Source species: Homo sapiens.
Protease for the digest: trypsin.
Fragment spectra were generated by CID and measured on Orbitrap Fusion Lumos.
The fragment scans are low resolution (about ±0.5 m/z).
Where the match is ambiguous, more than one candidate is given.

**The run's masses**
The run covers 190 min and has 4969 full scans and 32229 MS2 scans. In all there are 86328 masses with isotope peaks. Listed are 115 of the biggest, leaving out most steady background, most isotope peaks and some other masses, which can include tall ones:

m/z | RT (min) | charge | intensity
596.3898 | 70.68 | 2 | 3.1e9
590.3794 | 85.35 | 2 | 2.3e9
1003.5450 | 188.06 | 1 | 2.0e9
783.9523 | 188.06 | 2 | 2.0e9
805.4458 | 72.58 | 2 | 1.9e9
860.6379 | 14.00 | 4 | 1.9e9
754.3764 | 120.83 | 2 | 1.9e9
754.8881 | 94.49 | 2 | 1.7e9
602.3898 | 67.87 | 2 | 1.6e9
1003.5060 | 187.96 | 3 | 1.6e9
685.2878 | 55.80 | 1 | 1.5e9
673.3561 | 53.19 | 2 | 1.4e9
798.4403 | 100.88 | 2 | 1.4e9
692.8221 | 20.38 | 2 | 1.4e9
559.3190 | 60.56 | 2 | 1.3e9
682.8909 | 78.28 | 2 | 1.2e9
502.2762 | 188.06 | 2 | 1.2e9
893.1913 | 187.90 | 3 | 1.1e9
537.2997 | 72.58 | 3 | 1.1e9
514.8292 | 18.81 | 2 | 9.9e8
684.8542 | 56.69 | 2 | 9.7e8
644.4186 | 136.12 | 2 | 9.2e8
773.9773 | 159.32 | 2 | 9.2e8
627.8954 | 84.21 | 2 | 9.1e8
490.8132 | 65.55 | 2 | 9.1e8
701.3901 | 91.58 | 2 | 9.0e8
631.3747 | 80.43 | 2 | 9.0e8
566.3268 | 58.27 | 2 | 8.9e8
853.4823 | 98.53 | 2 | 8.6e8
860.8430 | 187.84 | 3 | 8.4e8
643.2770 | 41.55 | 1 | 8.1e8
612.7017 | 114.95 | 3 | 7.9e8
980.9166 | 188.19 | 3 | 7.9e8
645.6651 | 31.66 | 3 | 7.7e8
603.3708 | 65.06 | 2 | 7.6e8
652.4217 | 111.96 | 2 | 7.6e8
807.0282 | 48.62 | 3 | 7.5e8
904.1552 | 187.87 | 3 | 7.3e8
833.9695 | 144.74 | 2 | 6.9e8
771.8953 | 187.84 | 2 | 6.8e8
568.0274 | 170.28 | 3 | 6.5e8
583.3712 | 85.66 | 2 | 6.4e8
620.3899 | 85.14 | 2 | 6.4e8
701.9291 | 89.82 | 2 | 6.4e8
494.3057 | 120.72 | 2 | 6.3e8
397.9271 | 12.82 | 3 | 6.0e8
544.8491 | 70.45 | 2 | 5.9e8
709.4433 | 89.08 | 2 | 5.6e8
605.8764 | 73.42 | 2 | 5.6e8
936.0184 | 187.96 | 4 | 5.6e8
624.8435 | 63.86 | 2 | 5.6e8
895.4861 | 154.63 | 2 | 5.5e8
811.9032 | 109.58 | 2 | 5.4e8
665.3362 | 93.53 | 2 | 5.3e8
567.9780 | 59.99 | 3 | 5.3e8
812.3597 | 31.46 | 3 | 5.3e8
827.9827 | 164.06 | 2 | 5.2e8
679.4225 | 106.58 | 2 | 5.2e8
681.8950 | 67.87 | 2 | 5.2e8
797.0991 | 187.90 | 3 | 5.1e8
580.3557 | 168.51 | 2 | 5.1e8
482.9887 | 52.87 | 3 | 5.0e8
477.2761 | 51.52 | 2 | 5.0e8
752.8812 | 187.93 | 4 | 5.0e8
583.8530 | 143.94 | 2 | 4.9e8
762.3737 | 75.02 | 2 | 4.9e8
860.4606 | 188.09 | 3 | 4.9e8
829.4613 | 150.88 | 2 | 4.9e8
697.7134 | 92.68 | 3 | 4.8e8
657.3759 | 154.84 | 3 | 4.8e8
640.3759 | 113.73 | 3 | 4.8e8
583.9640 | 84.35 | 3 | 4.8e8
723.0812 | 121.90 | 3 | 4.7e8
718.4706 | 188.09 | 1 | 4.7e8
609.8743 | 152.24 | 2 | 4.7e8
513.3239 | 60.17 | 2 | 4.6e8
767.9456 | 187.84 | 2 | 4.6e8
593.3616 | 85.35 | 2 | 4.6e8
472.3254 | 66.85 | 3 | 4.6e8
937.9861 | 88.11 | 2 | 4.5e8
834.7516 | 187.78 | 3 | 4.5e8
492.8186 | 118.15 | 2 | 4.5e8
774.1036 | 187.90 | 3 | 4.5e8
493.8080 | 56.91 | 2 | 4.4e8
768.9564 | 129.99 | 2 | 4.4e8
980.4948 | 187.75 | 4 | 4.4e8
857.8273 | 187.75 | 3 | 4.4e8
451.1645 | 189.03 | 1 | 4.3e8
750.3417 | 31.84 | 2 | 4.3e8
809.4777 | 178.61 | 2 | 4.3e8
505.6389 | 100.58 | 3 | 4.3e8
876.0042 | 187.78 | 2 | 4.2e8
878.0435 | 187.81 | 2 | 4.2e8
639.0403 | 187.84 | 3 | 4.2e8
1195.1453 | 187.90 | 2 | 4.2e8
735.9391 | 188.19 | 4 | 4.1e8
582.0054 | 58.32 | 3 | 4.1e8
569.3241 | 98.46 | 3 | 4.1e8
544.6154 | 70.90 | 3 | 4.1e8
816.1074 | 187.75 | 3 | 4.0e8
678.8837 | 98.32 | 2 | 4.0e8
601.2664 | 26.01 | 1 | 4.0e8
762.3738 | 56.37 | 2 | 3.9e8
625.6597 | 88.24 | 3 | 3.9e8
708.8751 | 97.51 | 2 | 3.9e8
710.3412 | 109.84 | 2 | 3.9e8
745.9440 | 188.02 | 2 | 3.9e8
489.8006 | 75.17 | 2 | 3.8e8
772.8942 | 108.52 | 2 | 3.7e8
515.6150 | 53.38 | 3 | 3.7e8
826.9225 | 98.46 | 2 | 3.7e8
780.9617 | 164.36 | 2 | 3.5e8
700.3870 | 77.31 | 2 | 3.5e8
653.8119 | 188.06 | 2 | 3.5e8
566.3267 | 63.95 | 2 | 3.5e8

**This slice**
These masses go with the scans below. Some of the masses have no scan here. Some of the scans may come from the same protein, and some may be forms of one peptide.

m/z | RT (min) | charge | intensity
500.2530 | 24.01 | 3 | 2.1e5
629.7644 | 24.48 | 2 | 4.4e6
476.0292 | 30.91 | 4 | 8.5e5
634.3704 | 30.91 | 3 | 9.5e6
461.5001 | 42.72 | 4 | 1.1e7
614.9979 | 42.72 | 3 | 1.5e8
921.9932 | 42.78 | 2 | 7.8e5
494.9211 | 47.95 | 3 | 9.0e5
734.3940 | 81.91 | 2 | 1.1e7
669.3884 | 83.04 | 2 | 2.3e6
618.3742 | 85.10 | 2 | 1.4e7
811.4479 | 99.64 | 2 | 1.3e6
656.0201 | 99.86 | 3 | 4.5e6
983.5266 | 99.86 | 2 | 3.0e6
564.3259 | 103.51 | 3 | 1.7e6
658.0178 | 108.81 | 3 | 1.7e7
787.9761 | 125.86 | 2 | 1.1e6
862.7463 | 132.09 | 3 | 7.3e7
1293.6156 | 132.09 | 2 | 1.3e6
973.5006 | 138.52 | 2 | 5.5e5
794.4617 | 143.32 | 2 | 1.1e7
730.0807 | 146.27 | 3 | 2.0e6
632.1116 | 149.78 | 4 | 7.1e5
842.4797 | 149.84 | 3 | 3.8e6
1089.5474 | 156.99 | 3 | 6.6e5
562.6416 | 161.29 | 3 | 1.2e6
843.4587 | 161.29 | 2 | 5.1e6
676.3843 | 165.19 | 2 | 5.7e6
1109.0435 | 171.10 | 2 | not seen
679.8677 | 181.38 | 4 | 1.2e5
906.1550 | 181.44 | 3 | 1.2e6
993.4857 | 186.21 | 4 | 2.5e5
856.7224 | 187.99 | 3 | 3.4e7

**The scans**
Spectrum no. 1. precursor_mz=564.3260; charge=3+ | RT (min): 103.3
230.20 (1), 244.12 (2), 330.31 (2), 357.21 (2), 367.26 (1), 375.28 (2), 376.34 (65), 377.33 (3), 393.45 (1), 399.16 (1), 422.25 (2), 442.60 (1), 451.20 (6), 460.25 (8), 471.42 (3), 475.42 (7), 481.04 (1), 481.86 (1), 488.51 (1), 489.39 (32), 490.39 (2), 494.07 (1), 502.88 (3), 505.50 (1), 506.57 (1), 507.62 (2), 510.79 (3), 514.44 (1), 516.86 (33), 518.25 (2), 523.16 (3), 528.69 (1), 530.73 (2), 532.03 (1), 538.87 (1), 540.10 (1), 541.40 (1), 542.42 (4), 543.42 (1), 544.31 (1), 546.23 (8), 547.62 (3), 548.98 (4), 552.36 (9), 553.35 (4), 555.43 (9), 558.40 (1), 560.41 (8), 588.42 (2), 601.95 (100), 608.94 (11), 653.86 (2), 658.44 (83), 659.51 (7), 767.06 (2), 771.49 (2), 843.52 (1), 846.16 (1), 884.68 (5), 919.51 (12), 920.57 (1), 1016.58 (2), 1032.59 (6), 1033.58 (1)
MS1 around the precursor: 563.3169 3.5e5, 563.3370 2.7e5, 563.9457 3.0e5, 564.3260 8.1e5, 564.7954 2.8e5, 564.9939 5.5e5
Matched peaks: 376.34 y1, 489.39 y2, 560.41 y3, 330.31 y4^2, 1016.58 y7, 919.51 b6, 460.25 b6^2, 1032.59 b7, 516.86 b7^2, 601.95 b9^2, 658.44 b10^2, 471.42 y2-H2O, 542.42 y3-H2O, 884.68 y6-NH3, 546.23 a3, 377.33 y1+i, 490.39 y2+i, 543.42 y3-H2O+i, 920.57 b6+i, 1033.58 b7+i
Call: (+229.16)-DTQTDEIVALK(+229.16) 99%
Protein: Cyclin-dependent kinase 10 (CDK10, Q15131)

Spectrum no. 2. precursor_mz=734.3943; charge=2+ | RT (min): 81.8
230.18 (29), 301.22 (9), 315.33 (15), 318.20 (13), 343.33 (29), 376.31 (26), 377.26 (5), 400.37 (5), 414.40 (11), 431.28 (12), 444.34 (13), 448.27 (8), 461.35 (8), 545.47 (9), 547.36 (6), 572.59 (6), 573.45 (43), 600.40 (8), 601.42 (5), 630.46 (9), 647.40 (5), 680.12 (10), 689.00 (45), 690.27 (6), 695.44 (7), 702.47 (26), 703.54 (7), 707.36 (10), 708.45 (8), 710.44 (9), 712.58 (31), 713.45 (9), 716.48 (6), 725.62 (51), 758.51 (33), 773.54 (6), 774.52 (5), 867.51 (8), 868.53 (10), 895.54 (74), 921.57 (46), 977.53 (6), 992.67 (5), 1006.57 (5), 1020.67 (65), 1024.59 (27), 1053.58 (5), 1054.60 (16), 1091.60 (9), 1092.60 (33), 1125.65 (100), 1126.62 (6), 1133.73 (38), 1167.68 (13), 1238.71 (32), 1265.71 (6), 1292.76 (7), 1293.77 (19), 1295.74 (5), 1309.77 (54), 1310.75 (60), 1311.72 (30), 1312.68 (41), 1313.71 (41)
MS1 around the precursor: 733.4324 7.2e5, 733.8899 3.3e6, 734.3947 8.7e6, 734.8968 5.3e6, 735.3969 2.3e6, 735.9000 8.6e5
Matched peaks: 547.36 y4, 710.44 y5, 895.54 y7, 1024.59 y8, 1125.65 y9, 343.33 b1, 444.34 b2, 573.45 b3, 630.46 b4, 758.51 b5, 921.57 b6, 1020.67 b7, 1133.73 b8, 1293.77 b9, 318.20 y2-NH3, 431.28 y3-NH3, 1006.57 y8-H2O, 315.33 a1, 545.47 a3, 992.67 a7, 1265.71 a9, 448.27 y3 or y7^2, 725.62 p-H2O^2, 1126.62 y9+i
Call: (+229.16)-LTEGQYVLC(+57.02)R 99%
Protein: PHD finger protein 19 (PHF19, Q5T6S3)

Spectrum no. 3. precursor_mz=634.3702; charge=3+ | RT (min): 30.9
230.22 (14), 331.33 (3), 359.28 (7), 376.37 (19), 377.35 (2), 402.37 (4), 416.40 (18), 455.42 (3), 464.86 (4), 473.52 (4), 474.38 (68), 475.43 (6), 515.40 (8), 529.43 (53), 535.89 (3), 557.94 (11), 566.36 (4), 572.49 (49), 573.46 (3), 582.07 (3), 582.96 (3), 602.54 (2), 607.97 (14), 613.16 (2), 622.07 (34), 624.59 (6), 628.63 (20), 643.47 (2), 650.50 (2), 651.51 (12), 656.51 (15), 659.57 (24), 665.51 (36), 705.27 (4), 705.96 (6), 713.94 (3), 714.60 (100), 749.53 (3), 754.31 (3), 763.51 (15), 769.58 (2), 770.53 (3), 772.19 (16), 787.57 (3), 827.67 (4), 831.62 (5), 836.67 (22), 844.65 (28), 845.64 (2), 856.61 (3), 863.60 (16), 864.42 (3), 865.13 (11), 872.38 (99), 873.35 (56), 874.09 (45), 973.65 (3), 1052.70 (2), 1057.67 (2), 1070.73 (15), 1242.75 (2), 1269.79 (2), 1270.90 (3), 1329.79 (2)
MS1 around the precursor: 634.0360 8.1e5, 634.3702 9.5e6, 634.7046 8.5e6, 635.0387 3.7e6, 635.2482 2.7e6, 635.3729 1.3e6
Matched peaks: 376.37 y1, 572.49 y3, 659.57 y4, 787.57 y5, 844.65 y6, 973.65 y7, 1070.73 y8, 535.89 y8^2, 714.60 y9^2, 772.19 y10^2, 359.28 b1, 474.38 b2, 831.62 b3, 416.40 b3^2, 464.86 b4^2, 1057.67 b5, 529.43 b5^2, 557.94 b6^2, 1242.75 b7, 622.07 b7^2, 1329.79 b8, 665.51 b8^2, 713.94 b9^2, 769.58 y5-H2O, 770.53 y5-NH3, 1052.70 y8-H2O, 656.51 b8-H2O^2, 331.33 a1, 628.63 p-H2O^3, 377.35 y1+i, 573.46 y3+i, 845.64 y6+i
Call: (+229.16)-EDK(+229.16)PEGQSPVK(+229.16) 99%
Protein: (E3-independent) E2 ubiquitin-conjugating enzyme (UBE2O, Q9C0C9)

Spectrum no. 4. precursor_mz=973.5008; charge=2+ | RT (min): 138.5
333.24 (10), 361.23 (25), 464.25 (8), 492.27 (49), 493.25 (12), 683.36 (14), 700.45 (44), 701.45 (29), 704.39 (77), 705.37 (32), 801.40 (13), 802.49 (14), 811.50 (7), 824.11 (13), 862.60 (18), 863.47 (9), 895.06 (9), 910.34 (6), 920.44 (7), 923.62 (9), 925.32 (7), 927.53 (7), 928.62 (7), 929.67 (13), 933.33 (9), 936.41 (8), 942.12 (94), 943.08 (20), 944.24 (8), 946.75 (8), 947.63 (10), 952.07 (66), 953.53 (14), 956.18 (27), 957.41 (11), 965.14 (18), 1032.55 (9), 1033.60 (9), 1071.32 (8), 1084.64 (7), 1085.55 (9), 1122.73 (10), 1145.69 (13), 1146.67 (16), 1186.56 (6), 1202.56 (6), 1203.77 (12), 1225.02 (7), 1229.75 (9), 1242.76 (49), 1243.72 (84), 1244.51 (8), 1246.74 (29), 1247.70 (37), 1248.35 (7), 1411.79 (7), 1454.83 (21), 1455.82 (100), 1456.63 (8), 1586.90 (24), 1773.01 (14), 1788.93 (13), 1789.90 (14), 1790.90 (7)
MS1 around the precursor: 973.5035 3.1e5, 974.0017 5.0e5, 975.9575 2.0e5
Matched peaks: 700.45 y6, 801.40 y7, 1084.64 y10, 1242.76 y12, 1454.83 y14, 361.23 b1, 492.27 b2, 704.39 b4, 862.60 b6, 1032.55 b8, 1145.69 b9, 1246.74 b10, 683.36 y6-NH3, 953.53 y9-H2O, 333.24 a1, 464.25 a2, 947.63 a7, 493.25 b2+i, 705.37 b4+i, 863.47 b6+i
Call: (+229.16)-MMPDGTLGLTPPTTER 90%
Protein: Non-POU domain-containing octamer-binding protein (NONO, Q15233)

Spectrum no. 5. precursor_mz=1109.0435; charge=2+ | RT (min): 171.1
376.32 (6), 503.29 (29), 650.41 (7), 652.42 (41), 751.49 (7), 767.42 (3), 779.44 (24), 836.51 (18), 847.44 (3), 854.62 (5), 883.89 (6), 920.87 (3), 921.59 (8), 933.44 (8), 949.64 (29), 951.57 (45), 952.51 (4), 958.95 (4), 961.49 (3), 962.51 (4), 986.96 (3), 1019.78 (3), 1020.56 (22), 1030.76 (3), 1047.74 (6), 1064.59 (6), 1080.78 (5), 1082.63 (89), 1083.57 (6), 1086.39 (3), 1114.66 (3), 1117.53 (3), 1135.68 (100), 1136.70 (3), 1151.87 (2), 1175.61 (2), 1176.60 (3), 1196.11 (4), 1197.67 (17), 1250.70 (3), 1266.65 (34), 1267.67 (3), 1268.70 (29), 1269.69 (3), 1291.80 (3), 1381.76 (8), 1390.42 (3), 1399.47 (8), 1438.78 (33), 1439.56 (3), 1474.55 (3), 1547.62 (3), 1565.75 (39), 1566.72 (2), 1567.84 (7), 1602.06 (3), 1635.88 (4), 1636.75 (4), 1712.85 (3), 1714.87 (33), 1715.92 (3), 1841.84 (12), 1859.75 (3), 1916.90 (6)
Matched peaks: 376.32 y1, 652.42 y3, 767.42 y4, 854.62 y5, 951.57 y6, 1082.63 y7, 1197.67 y8, 1268.70 y9, 1381.76 y10, 1438.78 y11, 1567.84 y12, 1714.87 y13, 1916.90 y15, 958.95 y15^2, 503.29 b3, 650.41 b4, 779.44 b5, 836.51 b6, 949.64 b7, 1020.56 b8, 1135.68 b9, 1266.65 b10, 1565.75 b13, 1712.85 b14, 1841.84 b15, 1064.59 y7-H2O, 1250.70 y9-H2O, 1117.53 b9-H2O, 751.49 a5, 921.59 a7, 952.51 y6+i, 1083.57 y7+i, 1136.70 b9+i, 1267.67 b10+i, 1269.69 y9+i, 1566.72 b13+i, 1715.92 y13+i
Call: (+229.16)-ASDFEGIADMPSDFEK(+229.16) 99%
Protein: 5'-3' exoribonuclease 2 (XRN2, Q9H0D6)

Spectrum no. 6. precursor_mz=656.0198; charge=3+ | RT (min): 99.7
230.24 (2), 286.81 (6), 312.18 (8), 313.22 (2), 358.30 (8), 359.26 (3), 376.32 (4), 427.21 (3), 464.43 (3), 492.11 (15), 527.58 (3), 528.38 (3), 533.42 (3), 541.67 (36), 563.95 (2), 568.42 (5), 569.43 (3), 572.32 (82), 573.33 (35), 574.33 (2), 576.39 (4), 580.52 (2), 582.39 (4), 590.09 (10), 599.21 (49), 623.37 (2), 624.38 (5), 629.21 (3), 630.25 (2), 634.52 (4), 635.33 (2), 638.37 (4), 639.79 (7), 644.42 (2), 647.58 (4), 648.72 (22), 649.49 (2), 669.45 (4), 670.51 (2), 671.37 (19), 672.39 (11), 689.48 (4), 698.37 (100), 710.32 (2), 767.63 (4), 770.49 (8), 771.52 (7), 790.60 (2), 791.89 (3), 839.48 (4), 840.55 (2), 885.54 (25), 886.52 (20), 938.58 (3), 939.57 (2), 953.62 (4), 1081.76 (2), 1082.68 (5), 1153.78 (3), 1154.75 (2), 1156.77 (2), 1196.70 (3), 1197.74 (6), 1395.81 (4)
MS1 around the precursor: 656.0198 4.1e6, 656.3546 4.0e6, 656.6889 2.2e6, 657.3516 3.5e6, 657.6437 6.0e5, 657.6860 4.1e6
Matched peaks: 572.32 y5, 286.81 y5^2, 671.37 y6, 358.30 b1, 568.42 b3, 669.45 b4, 648.72 b10^2, 698.37 b11^2, 541.67 y10^2 or b8^2, 590.09 b9-H2O^2 or y11-H2O^2, 599.21 b9^2 or y11^2, 770.49 y7 or b5, 885.54 b6 or y8, 573.33 y5+i, 670.51 b4+i
Call: (+229.16)-QPLTTDPVDVVPQDGR 99%
Protein: MYND-type zinc finger-containing chromatin reader ZMYND8 (ZMYND8, Q9ULU4)

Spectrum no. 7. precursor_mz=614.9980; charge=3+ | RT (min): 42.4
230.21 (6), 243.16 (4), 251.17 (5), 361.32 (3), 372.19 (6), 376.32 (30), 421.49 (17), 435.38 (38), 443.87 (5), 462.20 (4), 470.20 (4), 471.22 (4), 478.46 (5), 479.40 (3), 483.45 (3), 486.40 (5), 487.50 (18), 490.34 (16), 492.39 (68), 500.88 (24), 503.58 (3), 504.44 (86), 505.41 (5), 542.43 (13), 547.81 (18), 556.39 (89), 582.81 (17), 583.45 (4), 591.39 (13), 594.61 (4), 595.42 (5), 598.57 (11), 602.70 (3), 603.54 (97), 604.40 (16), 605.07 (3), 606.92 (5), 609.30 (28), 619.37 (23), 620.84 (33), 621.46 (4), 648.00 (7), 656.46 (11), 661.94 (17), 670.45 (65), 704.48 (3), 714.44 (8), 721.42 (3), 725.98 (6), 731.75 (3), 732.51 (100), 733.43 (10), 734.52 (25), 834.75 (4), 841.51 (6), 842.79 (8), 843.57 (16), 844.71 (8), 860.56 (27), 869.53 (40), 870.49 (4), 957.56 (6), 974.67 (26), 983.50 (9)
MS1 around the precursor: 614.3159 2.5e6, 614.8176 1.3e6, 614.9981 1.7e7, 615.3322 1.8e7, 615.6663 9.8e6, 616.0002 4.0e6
Matched peaks: 376.32 y1, 504.44 y2, 603.54 y3, 732.51 y4, 860.56 y5, 974.67 y6, 361.32 b1, 490.34 b2, 619.37 b3, 869.53 b5, 435.38 b5^2, 983.50 b6, 492.39 b6^2, 620.84 b8^2, 670.45 b9^2, 734.52 b10^2, 486.40 y2-H2O, 843.57 y5-NH3, 957.56 y6-NH3, 591.39 a3, 704.48 a4, 556.39 y7^2 or b7^2, 609.30 p-H2O^3, 505.41 y2+i, 604.40 y3+i, 733.43 y4+i, 844.71 y5-NH3+i, 870.49 b5+i
Call: (+229.16)-MEELHNQEVQK(+229.16) 99%
Protein: Non-POU domain-containing octamer-binding protein (NONO, Q15233)

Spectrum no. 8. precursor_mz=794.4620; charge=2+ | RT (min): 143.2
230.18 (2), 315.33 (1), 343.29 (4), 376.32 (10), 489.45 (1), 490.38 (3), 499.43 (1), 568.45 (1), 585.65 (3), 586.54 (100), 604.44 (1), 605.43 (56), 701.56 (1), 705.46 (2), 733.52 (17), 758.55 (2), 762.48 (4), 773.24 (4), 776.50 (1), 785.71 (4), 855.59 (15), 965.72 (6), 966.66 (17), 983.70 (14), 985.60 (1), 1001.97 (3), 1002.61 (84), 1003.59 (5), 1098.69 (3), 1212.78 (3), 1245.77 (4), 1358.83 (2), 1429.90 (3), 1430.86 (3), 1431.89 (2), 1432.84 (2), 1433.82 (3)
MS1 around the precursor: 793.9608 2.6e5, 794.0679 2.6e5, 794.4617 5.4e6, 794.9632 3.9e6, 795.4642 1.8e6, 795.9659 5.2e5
Matched peaks: 376.32 y1, 489.45 y2, 586.54 y3, 701.56 y4, 758.55 y5, 855.59 y6, 983.70 y7, 1098.69 y8, 1245.77 y9, 343.29 b1, 490.38 b2, 605.43 b3, 733.52 b4, 1002.61 b7, 1212.78 b9, 568.45 y3-H2O, 965.72 y7-H2O, 966.66 y7-NH3, 985.60 b7-NH3, 315.33 a1, 705.46 a4, 785.71 p-H2O^2, 1003.59 b7+i
Call: (+229.16)-LFDQPGDPLK(+229.16) 99%
Protein: Small ribosomal subunit protein mS39 (PTCD3, Q96EY7)

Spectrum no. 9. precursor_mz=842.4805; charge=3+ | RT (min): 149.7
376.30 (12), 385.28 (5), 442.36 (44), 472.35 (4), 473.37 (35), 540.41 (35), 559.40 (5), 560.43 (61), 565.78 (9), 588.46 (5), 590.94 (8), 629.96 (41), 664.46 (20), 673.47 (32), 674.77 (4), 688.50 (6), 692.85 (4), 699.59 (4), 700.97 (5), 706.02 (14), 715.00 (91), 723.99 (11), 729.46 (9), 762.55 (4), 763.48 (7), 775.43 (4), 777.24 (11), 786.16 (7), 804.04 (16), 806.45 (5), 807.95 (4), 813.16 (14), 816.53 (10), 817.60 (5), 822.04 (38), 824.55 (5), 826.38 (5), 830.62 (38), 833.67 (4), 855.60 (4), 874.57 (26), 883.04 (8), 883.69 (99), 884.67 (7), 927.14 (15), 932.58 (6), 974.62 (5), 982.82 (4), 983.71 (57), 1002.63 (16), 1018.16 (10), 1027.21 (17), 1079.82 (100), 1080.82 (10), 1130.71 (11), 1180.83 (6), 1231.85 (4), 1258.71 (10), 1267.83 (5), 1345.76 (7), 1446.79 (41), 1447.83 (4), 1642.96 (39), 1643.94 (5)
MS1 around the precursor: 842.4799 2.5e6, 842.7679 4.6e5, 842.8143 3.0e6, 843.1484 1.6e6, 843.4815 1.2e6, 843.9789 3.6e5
Matched peaks: 376.30 y1, 473.37 y2, 560.43 y3, 883.69 y6, 442.36 y6^2, 982.82 y7, 1079.82 y8, 540.41 y8^2, 1180.83 y9, 590.94 y9^2, 1267.83 y10, 762.55 y12^2, 472.35 b2, 559.40 b3, 688.50 b4, 775.43 b5, 874.57 b6, 1002.63 b7, 1130.71 b8, 1258.71 b9, 629.96 b9^2, 1345.76 b10, 1446.79 b11, 723.99 b11^2, 1642.96 b13, 822.04 b13^2, 927.14 b15^2, 983.71 b16^2, 1027.21 b17^2, 664.46 b10-H2O^2, 715.00 b11-H2O^2, 763.48 b12-H2O^2, 813.16 b13-H2O^2, 1018.16 b17-H2O^2, 673.47 y4 or b10^2, 884.67 y6+i, 1080.82 y8+i, 1447.83 b11+i, 1643.94 b13+i
Call: (+229.16)-ELSESVQQQSTPVPLISPK(+229.16) 99%
Protein: MYND-type zinc finger-containing chromatin reader ZMYND8 (ZMYND8, Q9ULU4)

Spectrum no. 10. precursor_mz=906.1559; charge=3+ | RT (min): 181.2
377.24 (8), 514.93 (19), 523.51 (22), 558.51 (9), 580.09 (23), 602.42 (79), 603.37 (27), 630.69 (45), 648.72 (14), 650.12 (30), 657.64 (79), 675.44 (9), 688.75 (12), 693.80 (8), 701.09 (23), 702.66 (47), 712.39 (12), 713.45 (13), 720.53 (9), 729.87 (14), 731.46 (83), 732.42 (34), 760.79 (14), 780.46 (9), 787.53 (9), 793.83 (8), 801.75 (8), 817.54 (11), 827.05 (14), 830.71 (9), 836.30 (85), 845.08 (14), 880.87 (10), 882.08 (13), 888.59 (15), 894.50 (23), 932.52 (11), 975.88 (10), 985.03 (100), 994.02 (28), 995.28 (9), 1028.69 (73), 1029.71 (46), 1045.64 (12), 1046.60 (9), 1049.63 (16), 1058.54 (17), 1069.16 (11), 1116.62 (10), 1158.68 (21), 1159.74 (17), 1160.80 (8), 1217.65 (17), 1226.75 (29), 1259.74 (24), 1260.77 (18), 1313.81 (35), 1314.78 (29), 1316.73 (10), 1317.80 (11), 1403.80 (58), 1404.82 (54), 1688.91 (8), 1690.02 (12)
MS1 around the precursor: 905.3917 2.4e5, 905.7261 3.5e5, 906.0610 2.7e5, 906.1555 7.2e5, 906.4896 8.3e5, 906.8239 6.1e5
Matched peaks: 602.42 y3, 731.46 y4, 1028.69 y7, 514.93 y7^2, 558.51 y8^2, 1313.81 y10, 657.64 y10^2, 701.09 y11^2, 729.87 y12^2, 675.44 b4, 932.52 b6, 1045.64 b7, 523.51 b7^2, 1158.68 b8, 1259.74 b9, 630.69 b9^2, 1316.73 b10, 1403.80 b11, 702.66 b11^2, 801.75 b13^2, 1688.91 b14, 845.08 b14^2, 713.45 y4-H2O, 720.53 y12-H2O^2, 787.53 b5-NH3, 650.12 b10-H2O^2, 836.30 y14^2 or b14-H2O^2, 603.37 y3+i, 732.42 y4+i, 1029.71 y7+i, 1046.60 b7+i, 1159.74 b8+i, 1260.77 b9+i, 1314.78 y10+i, 1317.80 b10+i, 1404.82 b11+i
Call: (+229.16)-NMTVEQLLTGSPTSPTVEPEK(+229.16) 99%
Protein: (E3-independent) E2 ubiquitin-conjugating enzyme (UBE2O, Q9C0C9)

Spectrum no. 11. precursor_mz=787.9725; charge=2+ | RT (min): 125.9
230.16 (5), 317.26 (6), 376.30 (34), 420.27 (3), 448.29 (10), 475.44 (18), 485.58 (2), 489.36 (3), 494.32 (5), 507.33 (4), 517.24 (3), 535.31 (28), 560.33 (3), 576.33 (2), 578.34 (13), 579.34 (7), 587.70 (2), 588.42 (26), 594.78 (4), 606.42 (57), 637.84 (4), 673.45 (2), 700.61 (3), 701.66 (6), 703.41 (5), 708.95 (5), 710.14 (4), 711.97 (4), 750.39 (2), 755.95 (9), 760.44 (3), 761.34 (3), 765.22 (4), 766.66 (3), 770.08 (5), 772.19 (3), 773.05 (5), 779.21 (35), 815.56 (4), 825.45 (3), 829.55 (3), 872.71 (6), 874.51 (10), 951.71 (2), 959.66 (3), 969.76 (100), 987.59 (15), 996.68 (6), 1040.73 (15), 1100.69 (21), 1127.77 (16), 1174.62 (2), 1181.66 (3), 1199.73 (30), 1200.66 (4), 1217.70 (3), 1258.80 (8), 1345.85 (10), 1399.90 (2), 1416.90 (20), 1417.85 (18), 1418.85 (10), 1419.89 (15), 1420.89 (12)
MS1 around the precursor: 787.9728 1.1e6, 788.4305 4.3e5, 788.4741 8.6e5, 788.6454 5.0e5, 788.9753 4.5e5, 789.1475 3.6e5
Matched peaks: 376.30 y1, 475.44 y2, 701.66 y4, 815.56 y5, 872.71 y6, 969.76 y7, 485.58 y7^2, 1040.73 y8, 1127.77 y9, 1258.80 y10, 317.26 b1, 448.29 b2, 535.31 b3, 606.42 b4, 703.41 b5, 760.44 b6, 874.51 b7, 987.59 b8, 1100.69 b9, 1199.73 b10, 951.71 y7-H2O, 517.24 b3-H2O, 1181.66 b10-H2O, 420.27 a2, 507.33 a3, 578.34 a4, 959.66 a8, 588.42 b4-H2O or y3, 779.21 p-H2O^2, 1200.66 b10+i
Call: (+229.16)-SMSAPGNLLVK(+229.16) 99%
Protein: Calcium/calmodulin-dependent protein kinase kinase 1 (CAMKK1, Q8N5S9)

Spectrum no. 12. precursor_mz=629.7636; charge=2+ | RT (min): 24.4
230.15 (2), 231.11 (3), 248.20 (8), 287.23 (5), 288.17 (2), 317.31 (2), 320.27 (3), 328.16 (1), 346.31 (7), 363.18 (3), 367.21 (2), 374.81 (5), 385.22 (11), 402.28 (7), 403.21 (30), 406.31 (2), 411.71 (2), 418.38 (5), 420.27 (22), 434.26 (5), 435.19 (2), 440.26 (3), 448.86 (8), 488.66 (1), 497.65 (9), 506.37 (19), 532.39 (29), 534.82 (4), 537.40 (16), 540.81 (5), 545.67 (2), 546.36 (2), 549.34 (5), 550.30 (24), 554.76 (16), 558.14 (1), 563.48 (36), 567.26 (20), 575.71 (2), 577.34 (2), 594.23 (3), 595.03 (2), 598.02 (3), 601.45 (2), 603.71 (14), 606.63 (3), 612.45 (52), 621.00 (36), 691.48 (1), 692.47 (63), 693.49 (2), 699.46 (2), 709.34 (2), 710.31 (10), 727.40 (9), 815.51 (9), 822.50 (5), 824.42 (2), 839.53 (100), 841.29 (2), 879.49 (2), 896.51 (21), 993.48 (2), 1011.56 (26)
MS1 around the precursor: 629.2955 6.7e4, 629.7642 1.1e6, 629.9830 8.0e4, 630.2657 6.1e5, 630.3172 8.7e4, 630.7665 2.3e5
Matched peaks: 248.20 y2, 363.18 y3, 420.27 y4, 567.26 y5, 727.40 y6, 841.29 y7, 317.31 b1, 418.38 b2, 532.39 b3, 692.47 b4, 839.53 b5, 896.51 b6, 1011.56 b7, 231.11 y2-NH3, 402.28 y4-H2O, 403.21 y4-NH3, 549.34 y5-H2O, 550.30 y5-NH3, 709.34 y6-H2O, 710.31 y6-NH3, 824.42 y7-NH3, 822.50 b5-NH3, 621.00 p-H2O^2, 693.49 b4+i
Call: (+229.16)-STNC(+57.02)FGDND 99%
Protein: Inorganic pyrophosphatase 2, mitochondrial (PPA2, Q9H2U2)

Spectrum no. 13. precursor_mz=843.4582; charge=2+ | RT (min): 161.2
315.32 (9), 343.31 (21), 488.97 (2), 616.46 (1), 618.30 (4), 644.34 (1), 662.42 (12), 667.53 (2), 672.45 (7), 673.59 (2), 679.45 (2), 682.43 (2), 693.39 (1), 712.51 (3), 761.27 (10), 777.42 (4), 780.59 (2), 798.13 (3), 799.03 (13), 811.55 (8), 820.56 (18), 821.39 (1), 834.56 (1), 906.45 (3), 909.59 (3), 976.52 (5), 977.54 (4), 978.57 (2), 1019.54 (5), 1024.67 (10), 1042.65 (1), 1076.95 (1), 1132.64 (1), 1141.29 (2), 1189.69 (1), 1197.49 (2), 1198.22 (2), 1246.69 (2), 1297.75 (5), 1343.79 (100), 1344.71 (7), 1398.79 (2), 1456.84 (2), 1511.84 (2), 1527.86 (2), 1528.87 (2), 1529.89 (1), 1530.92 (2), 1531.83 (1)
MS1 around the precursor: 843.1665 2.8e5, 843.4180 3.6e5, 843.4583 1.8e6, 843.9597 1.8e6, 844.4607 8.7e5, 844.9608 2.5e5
Matched peaks: 662.42 y5, 777.42 y6, 906.45 y7, 1019.54 y8, 1246.69 y11, 1343.79 y12, 672.45 y12^2, 343.31 b1, 667.53 b5, 780.59 b6, 909.59 b7, 1024.67 b8, 1398.79 b11, 1511.84 b12, 315.32 a1, 1344.71 y12+i
Call: (+229.16)-IPGGIIEDS(+27.99)C(+57.02)VLR 85%
Protein: T-complex protein 1 subunit gamma (CCT3, P49368)

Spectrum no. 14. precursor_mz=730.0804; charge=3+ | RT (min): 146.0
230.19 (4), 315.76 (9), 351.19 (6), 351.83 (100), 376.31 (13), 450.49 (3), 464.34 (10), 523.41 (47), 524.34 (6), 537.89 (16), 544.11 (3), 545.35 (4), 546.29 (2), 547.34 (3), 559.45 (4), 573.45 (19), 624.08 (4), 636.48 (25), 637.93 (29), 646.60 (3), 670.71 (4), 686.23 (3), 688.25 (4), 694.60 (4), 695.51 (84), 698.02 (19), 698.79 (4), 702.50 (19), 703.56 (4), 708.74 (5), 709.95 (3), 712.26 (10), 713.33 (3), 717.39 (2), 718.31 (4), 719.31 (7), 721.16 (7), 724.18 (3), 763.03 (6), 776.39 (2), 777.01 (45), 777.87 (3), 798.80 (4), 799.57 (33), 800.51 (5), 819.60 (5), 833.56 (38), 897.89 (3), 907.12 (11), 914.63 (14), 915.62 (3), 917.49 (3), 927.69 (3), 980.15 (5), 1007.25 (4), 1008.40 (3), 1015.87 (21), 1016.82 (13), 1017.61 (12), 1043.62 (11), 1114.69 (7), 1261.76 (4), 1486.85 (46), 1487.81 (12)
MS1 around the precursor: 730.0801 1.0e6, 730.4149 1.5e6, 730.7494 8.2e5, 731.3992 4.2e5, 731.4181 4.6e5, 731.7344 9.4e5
Matched peaks: 376.31 y1, 523.41 y2, 636.48 y3, 914.63 y5, 1043.62 y6, 1114.69 y7, 1261.76 y8, 1486.85 y10, 702.50 b2, 351.83 b2^2, 927.69 b4, 464.34 b4^2, 537.89 b5^2, 573.45 b6^2, 637.93 b7^2, 777.01 b9^2, 833.56 b10^2, 907.12 b11^2, 559.45 a1, 695.51 y9^2 or b8^2, 799.57 y4 or b3, 724.18 p-H2O^3, 524.34 y2+i, 703.56 b2+i, 915.62 y5+i, 1487.81 y10+i
Call: (+229.16)-K(+229.16)DPQFAEDYIFK(+229.16) 99%
Protein: 5'-3' exoribonuclease 2 (XRN2, Q9H0D6)

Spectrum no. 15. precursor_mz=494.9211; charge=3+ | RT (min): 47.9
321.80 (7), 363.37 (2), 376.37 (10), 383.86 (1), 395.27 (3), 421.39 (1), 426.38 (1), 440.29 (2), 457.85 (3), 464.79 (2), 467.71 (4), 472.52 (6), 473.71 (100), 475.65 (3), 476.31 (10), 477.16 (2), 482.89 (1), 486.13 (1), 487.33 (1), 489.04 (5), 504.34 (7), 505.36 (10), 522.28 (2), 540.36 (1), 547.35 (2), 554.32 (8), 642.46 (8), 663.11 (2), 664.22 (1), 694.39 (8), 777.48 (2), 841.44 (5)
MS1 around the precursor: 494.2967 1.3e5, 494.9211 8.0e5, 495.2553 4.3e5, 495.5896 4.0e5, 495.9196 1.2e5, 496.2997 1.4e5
Matched peaks: 376.37 y1, 505.36 y2, 642.46 y3, 321.80 y3^2, 395.27 y4^2, 504.34 y6^2, 476.31 b2, 547.35 b3, 694.39 b4, 841.44 b5, 554.32 b7^2, 477.16 b2+i
Call: (+229.16)-MDAFM(+15.99)HEK(+229.16) 99%
Protein: Deoxyhypusine synthase (DHPS, P49366)

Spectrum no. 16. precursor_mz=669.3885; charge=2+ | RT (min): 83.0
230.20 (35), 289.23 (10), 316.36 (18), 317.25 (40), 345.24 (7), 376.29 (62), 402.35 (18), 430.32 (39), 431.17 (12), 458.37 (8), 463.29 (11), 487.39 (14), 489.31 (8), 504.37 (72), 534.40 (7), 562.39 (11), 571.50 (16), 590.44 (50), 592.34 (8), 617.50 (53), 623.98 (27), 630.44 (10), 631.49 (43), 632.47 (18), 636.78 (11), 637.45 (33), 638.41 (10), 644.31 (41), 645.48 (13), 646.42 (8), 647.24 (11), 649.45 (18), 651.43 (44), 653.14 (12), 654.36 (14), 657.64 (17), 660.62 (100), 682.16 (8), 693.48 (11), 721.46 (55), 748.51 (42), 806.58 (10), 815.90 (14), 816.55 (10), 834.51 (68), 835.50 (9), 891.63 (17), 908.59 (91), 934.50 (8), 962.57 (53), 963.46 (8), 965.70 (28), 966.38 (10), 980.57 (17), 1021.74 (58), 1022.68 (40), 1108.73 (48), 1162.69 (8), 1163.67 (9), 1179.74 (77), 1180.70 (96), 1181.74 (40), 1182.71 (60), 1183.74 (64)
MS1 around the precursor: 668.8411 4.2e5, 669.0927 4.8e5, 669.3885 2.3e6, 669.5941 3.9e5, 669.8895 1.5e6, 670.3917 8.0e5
Matched peaks: 376.29 y1, 504.37 y2, 617.50 y3, 748.51 y4, 908.59 y5, 1021.74 y6, 317.25 b1, 430.32 b2, 590.44 b3, 721.46 b4, 834.51 b5, 962.57 b6, 487.39 y2-NH3, 816.55 b5-H2O, 289.23 a1, 402.35 a2, 562.39 a3, 934.50 a6, 660.62 p-H2O^2, 431.17 b2+i, 835.50 b5+i, 963.46 b6+i, 1022.68 y6+i
Call: (+229.16)-SIC(+57.02)MIQK(+229.16) 99%
Protein: Protein misato homolog 1 (MSTO1, Q9BUK6)

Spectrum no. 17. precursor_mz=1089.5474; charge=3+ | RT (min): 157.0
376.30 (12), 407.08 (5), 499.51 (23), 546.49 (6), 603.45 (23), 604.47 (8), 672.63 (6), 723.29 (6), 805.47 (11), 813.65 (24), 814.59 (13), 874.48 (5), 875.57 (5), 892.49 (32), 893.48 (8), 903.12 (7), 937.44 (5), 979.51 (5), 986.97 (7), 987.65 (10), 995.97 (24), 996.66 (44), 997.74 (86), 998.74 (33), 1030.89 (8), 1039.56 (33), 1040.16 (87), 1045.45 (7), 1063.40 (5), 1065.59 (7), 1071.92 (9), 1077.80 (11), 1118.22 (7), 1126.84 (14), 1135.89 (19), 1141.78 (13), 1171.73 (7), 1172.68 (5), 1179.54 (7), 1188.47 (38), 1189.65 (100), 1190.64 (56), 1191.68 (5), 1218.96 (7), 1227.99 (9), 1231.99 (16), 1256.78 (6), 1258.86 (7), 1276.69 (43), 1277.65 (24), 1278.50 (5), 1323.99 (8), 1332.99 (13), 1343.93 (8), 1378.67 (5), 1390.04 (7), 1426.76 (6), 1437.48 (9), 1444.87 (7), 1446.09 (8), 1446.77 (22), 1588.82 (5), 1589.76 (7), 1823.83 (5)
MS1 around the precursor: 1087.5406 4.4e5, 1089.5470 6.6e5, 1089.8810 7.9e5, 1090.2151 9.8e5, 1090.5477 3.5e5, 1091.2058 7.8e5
Matched peaks: 376.30 y1, 546.49 y3, 603.45 y4, 813.65 y6, 997.74 y8, 499.51 y8^2, 1141.78 y10, 1256.78 y11, 1343.93 y12, 672.63 y12^2, 1444.87 y13, 995.97 y18^2, 1039.56 y19^2, 1188.47 y22^2, 1231.99 y23^2, 805.47 b5, 892.49 b6, 1189.65 b9, 1276.69 b10, 1588.82 b13, 1135.89 b20^2, 1227.99 b22^2, 1332.99 b24^2, 1446.09 b27^2, 1426.76 y13-H2O, 1030.89 y19-H2O^2, 874.48 b6-H2O, 1171.73 b9-H2O, 903.12 b15-H2O^2, 1126.84 b20-H2O^2, 1437.48 b27-H2O^2, 814.59 y6+i, 893.48 b6+i, 998.74 y8+i, 1190.64 b9+i, 1277.65 b10+i
Call: (+229.16)-MQN(+0.98)NSSPSISPNTSFTSDGSPSPLGGIK(+229.16) 60%; or (+229.16)-MQ(+0.98)NNSSPSISPNTSFTSDGSPSPLGGIK(+229.16) 20%; or (+229.16)-MQNN(+0.98)SSPSISPNTSFTSDGSPSPLGGIK(+229.16) 15%
Localization is not certain.
Protein: 5'-3' exoribonuclease 2 (XRN2, Q9H0D6)

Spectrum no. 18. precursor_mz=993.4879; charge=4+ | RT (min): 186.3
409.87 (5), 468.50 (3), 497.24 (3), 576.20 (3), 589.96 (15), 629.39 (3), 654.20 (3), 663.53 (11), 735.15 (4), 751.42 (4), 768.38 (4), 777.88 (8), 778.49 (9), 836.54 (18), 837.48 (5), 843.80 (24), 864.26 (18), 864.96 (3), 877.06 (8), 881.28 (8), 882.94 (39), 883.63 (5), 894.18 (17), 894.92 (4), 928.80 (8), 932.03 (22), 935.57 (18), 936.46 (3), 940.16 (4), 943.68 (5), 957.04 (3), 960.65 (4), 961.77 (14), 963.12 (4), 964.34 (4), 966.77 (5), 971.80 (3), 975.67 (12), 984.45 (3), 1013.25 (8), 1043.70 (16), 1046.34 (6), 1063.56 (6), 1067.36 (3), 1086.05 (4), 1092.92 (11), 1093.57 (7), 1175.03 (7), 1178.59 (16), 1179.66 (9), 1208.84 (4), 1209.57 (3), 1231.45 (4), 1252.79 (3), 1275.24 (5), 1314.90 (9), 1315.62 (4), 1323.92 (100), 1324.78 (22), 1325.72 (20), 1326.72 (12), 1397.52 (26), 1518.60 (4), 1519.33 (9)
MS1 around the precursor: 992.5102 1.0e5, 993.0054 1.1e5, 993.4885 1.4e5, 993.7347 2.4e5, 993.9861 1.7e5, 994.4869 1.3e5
Matched peaks: 629.39 y10^2, 864.26 y15^2, 928.80 y16^2, 1043.70 y18^2, 1092.92 y19^2, 1275.24 y22^2, 1323.92 y23^2, 882.94 y23^3, 1397.52 y24^2, 932.03 y24^3, 836.54 b6, 935.57 b7, 1178.59 b9, 589.96 b9^2, 663.53 b10^2, 894.18 b14^2, 1252.79 b21^2, 1314.90 y23-H2O^2, 975.67 b8-NH3, 837.48 b6+i, 936.46 b7+i, 1179.66 b9+i
Call: (+229.16)-GSYNGQVGWFPSNYVTEEGDSPLGDHVGSLSEK(+229.16) 90%
Protein: SH2/SH3 adapter protein NCK1 (NCK1, P16333)

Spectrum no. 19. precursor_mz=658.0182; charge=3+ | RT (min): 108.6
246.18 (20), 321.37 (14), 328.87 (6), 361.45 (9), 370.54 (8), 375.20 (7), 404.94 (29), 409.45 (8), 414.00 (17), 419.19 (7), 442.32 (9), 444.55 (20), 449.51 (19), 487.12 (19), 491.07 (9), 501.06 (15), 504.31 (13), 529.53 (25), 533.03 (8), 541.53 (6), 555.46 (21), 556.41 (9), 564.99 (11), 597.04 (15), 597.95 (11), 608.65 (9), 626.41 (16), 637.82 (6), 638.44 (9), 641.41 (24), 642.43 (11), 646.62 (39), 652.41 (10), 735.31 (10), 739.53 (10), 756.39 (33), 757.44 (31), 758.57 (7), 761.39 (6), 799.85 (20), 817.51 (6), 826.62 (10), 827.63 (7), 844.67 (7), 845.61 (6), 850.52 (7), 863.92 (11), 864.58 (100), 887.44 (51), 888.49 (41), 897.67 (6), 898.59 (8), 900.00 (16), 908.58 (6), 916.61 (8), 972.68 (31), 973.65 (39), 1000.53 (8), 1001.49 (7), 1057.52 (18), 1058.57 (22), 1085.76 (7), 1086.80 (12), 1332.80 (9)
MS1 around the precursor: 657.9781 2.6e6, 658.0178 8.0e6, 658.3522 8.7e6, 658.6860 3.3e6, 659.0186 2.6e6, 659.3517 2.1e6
Matched peaks: 246.18 y2, 375.20 y3, 504.31 y4, 641.41 y5, 321.37 y5^2, 756.39 y6, 887.44 y7, 1000.53 y8, 501.06 y8^2, 1057.52 y9, 529.53 y9^2, 564.99 y10^2, 442.32 b2, 555.46 b3, 844.67 b6, 972.68 b8, 487.12 b8^2, 1085.76 b9, 735.31 b12^2, 799.85 b13^2, 863.92 b14^2, 638.44 b4-H2O, 739.53 b5-H2O, 826.62 b6-H2O, 897.67 b7-H2O, 898.59 b7-NH3, 652.41 p-H2O^3, 556.41 b3+i, 642.43 y5+i
Call: (+229.16)-IVLTTSAGIMDHEEAR 99%
Protein: Small ribosomal subunit protein uS8 (RPS15A, P62244)

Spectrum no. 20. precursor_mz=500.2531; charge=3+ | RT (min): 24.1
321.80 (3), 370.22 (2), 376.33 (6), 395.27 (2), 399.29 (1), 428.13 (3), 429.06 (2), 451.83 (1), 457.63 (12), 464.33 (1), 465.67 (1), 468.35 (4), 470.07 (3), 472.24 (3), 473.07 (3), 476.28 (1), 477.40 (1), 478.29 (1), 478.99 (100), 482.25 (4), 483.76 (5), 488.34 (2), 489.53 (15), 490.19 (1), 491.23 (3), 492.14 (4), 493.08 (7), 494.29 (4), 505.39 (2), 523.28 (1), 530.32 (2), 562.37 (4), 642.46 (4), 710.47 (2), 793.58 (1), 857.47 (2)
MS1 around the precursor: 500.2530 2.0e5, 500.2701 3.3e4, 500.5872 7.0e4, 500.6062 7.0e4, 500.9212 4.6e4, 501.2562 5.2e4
Against scan 15, the neutral mass is about 16.00 Da heavier. Recurring here: scan 15's y1, y2, y3, y3^2 and y4^2. Shifted by that mass: scan 15's b4 to 710.47, b5 to 857.47.
Matched peaks: 376.33 y1, 505.39 y2, 642.46 y3, 321.80 y3^2, 395.27 y4^2, 710.47 b4, 857.47 b5, 488.34 y2-NH3
Call: (+229.16)-M(+15.99)DAFM(+15.99)HEK(+229.16) 90%
Protein: Deoxyhypusine synthase (DHPS, P49366)

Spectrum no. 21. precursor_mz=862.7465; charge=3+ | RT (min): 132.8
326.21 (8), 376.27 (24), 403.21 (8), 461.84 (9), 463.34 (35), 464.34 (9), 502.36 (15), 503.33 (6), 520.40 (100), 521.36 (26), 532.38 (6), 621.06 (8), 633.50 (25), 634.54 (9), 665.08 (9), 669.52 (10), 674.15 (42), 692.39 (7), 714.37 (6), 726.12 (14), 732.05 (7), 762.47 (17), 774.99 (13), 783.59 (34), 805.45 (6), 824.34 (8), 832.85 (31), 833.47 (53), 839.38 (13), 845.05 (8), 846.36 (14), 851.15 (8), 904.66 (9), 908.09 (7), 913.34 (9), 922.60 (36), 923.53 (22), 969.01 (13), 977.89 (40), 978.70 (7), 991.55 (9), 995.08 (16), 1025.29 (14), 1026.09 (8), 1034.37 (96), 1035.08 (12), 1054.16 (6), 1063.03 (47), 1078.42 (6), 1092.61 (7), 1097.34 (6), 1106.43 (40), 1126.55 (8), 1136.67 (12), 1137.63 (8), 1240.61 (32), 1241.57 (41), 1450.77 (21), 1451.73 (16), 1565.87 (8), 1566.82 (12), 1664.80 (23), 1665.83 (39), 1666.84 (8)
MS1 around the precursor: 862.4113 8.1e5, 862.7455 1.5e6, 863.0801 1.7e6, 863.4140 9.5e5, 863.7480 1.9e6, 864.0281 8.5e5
Against scan 12, this peptide measures about 1327.71 Da heavier. Recurring here: that scan's b3, b4 and b5.
Matched peaks: 376.27 y1, 463.34 y2, 520.40 y3, 633.50 y4, 762.47 y5, 922.60 y6, 461.84 y6^2, 1136.67 y8, 674.15 y10^2, 846.36 y13^2, 532.38 b3, 692.39 b4, 839.38 b5, 1240.61 b9, 621.06 b9^2, 669.52 b10^2, 1450.77 b11, 726.12 b11^2, 1565.87 b12, 783.59 b12^2, 1664.80 b13, 832.85 b13^2, 913.34 b14^2, 977.89 b15^2, 1034.37 b16^2, 1106.43 b18^2, 502.36 y3-H2O, 665.08 y10-H2O^2, 1126.55 y18-H2O^2, 1025.29 b16-H2O^2, 464.34 y2+i, 521.36 y3+i, 634.54 y4+i, 923.53 y6+i, 1137.63 y8+i, 1451.73 b11+i
Call: (+229.16)-STNC(+57.02)FGDNDPIDVC(+57.02)EIGSK(+229.16) 99%
Protein: Inorganic pyrophosphatase 2, mitochondrial (PPA2, Q9H2U2)

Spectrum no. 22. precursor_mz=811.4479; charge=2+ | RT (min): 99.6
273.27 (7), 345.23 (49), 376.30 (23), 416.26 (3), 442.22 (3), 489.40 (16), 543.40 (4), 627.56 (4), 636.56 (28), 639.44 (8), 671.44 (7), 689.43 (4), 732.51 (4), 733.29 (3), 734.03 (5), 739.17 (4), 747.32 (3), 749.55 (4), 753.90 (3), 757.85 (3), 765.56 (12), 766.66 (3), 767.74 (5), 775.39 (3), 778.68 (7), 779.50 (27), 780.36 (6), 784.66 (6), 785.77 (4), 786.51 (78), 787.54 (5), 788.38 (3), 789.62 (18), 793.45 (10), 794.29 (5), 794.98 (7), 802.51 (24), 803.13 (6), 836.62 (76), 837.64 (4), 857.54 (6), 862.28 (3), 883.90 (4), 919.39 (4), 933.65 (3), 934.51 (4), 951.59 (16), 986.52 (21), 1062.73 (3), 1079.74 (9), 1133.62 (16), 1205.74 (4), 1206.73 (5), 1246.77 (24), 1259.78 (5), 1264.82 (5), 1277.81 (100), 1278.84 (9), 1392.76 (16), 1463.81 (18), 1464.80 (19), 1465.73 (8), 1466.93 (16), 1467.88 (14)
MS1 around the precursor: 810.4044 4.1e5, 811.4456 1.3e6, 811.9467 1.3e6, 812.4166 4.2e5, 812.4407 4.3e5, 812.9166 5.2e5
Matched peaks: 376.30 y1, 489.40 y2, 636.56 y3, 765.56 y4, 836.62 y5, 951.59 y6, 1079.74 y7, 1277.81 y9, 639.44 y9^2, 345.23 b1, 442.22 b2, 543.40 b3, 671.44 b4, 786.51 b5, 857.54 b6, 986.52 b7, 1133.62 b8, 1246.77 b9, 933.65 y6-H2O, 934.51 y6-NH3, 1062.73 y7-NH3, 1259.78 y9-H2O, 802.51 p-H2O^2, 766.66 y4+i, 787.54 b5+i, 837.64 y5+i, 1278.84 y9+i
Call: (+229.16)-DPTQDAEFLK(+229.16) 99%
Protein: Paraneoplastic antigen-like protein 8A (PNMA8A, Q86V59)

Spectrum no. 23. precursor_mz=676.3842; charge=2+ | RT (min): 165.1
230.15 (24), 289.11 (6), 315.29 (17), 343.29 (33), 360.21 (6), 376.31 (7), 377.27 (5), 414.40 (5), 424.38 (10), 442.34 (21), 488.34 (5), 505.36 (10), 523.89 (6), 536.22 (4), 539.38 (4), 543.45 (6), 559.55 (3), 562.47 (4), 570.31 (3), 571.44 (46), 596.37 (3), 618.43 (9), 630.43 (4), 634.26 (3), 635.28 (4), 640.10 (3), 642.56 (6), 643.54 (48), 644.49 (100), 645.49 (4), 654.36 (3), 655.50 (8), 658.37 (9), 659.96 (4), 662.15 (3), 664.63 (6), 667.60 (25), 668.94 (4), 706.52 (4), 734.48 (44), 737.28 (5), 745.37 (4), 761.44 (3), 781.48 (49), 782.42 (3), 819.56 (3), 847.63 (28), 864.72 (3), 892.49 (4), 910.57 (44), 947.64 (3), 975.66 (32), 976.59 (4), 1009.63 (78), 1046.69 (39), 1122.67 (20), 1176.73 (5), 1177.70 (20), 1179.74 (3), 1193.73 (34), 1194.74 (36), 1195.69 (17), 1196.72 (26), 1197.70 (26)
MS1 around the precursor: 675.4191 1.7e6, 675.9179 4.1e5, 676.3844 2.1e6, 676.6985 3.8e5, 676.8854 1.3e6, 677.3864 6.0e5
Matched peaks: 377.27 y3, 505.36 y4, 618.43 y5, 781.48 y6, 910.57 y7, 1009.63 y8, 343.29 b1, 442.34 b2, 571.44 b3, 734.48 b4, 847.63 b5, 975.66 b6, 1046.69 b7, 1177.70 b8, 289.11 y2-NH3, 360.21 y3-NH3, 488.34 y4-NH3, 892.49 y7-H2O, 424.38 b2-H2O, 315.29 a1, 414.40 a2, 543.45 a3, 706.52 a4, 819.56 a5, 947.64 a6, 667.60 p-H2O^2, 782.42 y6+i, 976.59 b6+i
Call: (+229.16)-LVEYLQAMR 99%
Protein: Gamma-tubulin complex component 5 (TUBGCP5, Q96RT8)

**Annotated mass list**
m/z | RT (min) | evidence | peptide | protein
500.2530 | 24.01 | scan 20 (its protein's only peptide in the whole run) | (+229.16)-M(+15.99)DAFM(+15.99)HEK(+229.16) | DHPS (rests on one peptide)
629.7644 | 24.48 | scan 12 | (+229.16)-STNC(+57.02)FGDND | PPA2
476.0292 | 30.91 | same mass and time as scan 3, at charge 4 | (+229.16)-EDK(+229.16)PEGQSPVK(+229.16) | UBE2O
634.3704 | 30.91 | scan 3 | (+229.16)-EDK(+229.16)PEGQSPVK(+229.16) | UBE2O
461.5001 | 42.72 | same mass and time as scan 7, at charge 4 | (+229.16)-MEELHNQEVQK(+229.16) | NONO
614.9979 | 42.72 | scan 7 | (+229.16)-MEELHNQEVQK(+229.16) | NONO
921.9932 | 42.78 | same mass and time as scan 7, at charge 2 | (+229.16)-MEELHNQEVQK(+229.16) | NONO
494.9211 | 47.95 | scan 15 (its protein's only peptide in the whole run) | (+229.16)-MDAFM(+15.99)HEK(+229.16) | DHPS (rests on one peptide)
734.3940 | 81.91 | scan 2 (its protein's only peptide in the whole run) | (+229.16)-LTEGQYVLC(+57.02)R | PHF19 (rests on one peptide)
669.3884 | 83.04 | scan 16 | (+229.16)-SIC(+57.02)MIQK(+229.16) | MSTO1
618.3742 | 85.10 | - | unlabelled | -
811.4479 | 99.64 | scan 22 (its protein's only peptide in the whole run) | (+229.16)-DPTQDAEFLK(+229.16) | PNMA8A (rests on one peptide)
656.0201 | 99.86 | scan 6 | (+229.16)-QPLTTDPVDVVPQDGR | ZMYND8
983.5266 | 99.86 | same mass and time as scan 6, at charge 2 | (+229.16)-QPLTTDPVDVVPQDGR | ZMYND8
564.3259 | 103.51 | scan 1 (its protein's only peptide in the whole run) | (+229.16)-DTQTDEIVALK(+229.16) | CDK10 (rests on one peptide)
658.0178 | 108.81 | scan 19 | (+229.16)-IVLTTSAGIMDHEEAR | RPS15A
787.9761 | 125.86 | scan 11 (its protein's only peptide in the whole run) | (+229.16)-SMSAPGNLLVK(+229.16) | CAMKK1 (rests on one peptide)
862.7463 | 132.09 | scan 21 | (+229.16)-STNC(+57.02)FGDNDPIDVC(+57.02)EIGSK(+229.16) | PPA2
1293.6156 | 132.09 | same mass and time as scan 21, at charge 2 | (+229.16)-STNC(+57.02)FGDNDPIDVC(+57.02)EIGSK(+229.16) | PPA2
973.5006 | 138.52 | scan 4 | (+229.16)-MMPDGTLGLTPPTTER | NONO
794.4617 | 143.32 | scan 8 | (+229.16)-LFDQPGDPLK(+229.16) | PTCD3
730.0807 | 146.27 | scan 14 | (+229.16)-K(+229.16)DPQFAEDYIFK(+229.16) | XRN2
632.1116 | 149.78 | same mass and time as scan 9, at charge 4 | (+229.16)-ELSESVQQQSTPVPLISPK(+229.16) | ZMYND8
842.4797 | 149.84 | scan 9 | (+229.16)-ELSESVQQQSTPVPLISPK(+229.16) | ZMYND8
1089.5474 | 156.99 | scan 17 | (+229.16)-MQN(+0.98)NSSPSISPNTSFTSDGSPSPLGGIK(+229.16) (site uncertain) | XRN2
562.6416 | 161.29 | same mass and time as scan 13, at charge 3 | (+229.16)-IPGGIIEDS(+27.99)C(+57.02)VLR | CCT3
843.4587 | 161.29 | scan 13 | (+229.16)-IPGGIIEDS(+27.99)C(+57.02)VLR | CCT3
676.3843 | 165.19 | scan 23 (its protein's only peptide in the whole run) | (+229.16)-LVEYLQAMR | TUBGCP5 (rests on one peptide)
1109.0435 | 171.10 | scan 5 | (+229.16)-ASDFEGIADMPSDFEK(+229.16) | XRN2
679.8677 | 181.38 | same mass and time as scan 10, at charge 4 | (+229.16)-NMTVEQLLTGSPTSPTVEPEK(+229.16) | UBE2O
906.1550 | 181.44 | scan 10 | (+229.16)-NMTVEQLLTGSPTSPTVEPEK(+229.16) | UBE2O
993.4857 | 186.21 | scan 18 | (+229.16)-GSYNGQVGWFPSNYVTEEGDSPLGDHVGSLSEK(+229.16) | NCK1
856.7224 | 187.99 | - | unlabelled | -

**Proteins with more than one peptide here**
- Scans 3 and 10: 2 peptides of (E3-independent) E2 ubiquitin-conjugating enzyme (UBE2O, Q9C0C9). These scans cover residues 826-846 and 889-899 of its 1292 residues.
- Scans 4 and 7: 2 peptides of Non-POU domain-containing octamer-binding protein (NONO, Q15233). These scans cover residues 326-336 and 419-434 of its 471 residues.
- Scans 5, 14 and 17: 3 peptides of 5'-3' exoribonuclease 2 (XRN2, Q9H0D6). These scans cover residues 466-493, 572-587 and 756-767 of its 950 residues.
- Scans 6 and 9: 2 peptides of MYND-type zinc finger-containing chromatin reader ZMYND8 (ZMYND8, Q9ULU4). These scans cover residues 71-86 and 531-549 of its 1186 residues.
- Scans 12 and 21: 2 peptides of Inorganic pyrophosphatase 2, mitochondrial (PPA2, Q9H2U2). These scans cover residues 158-176 of its 334 residues.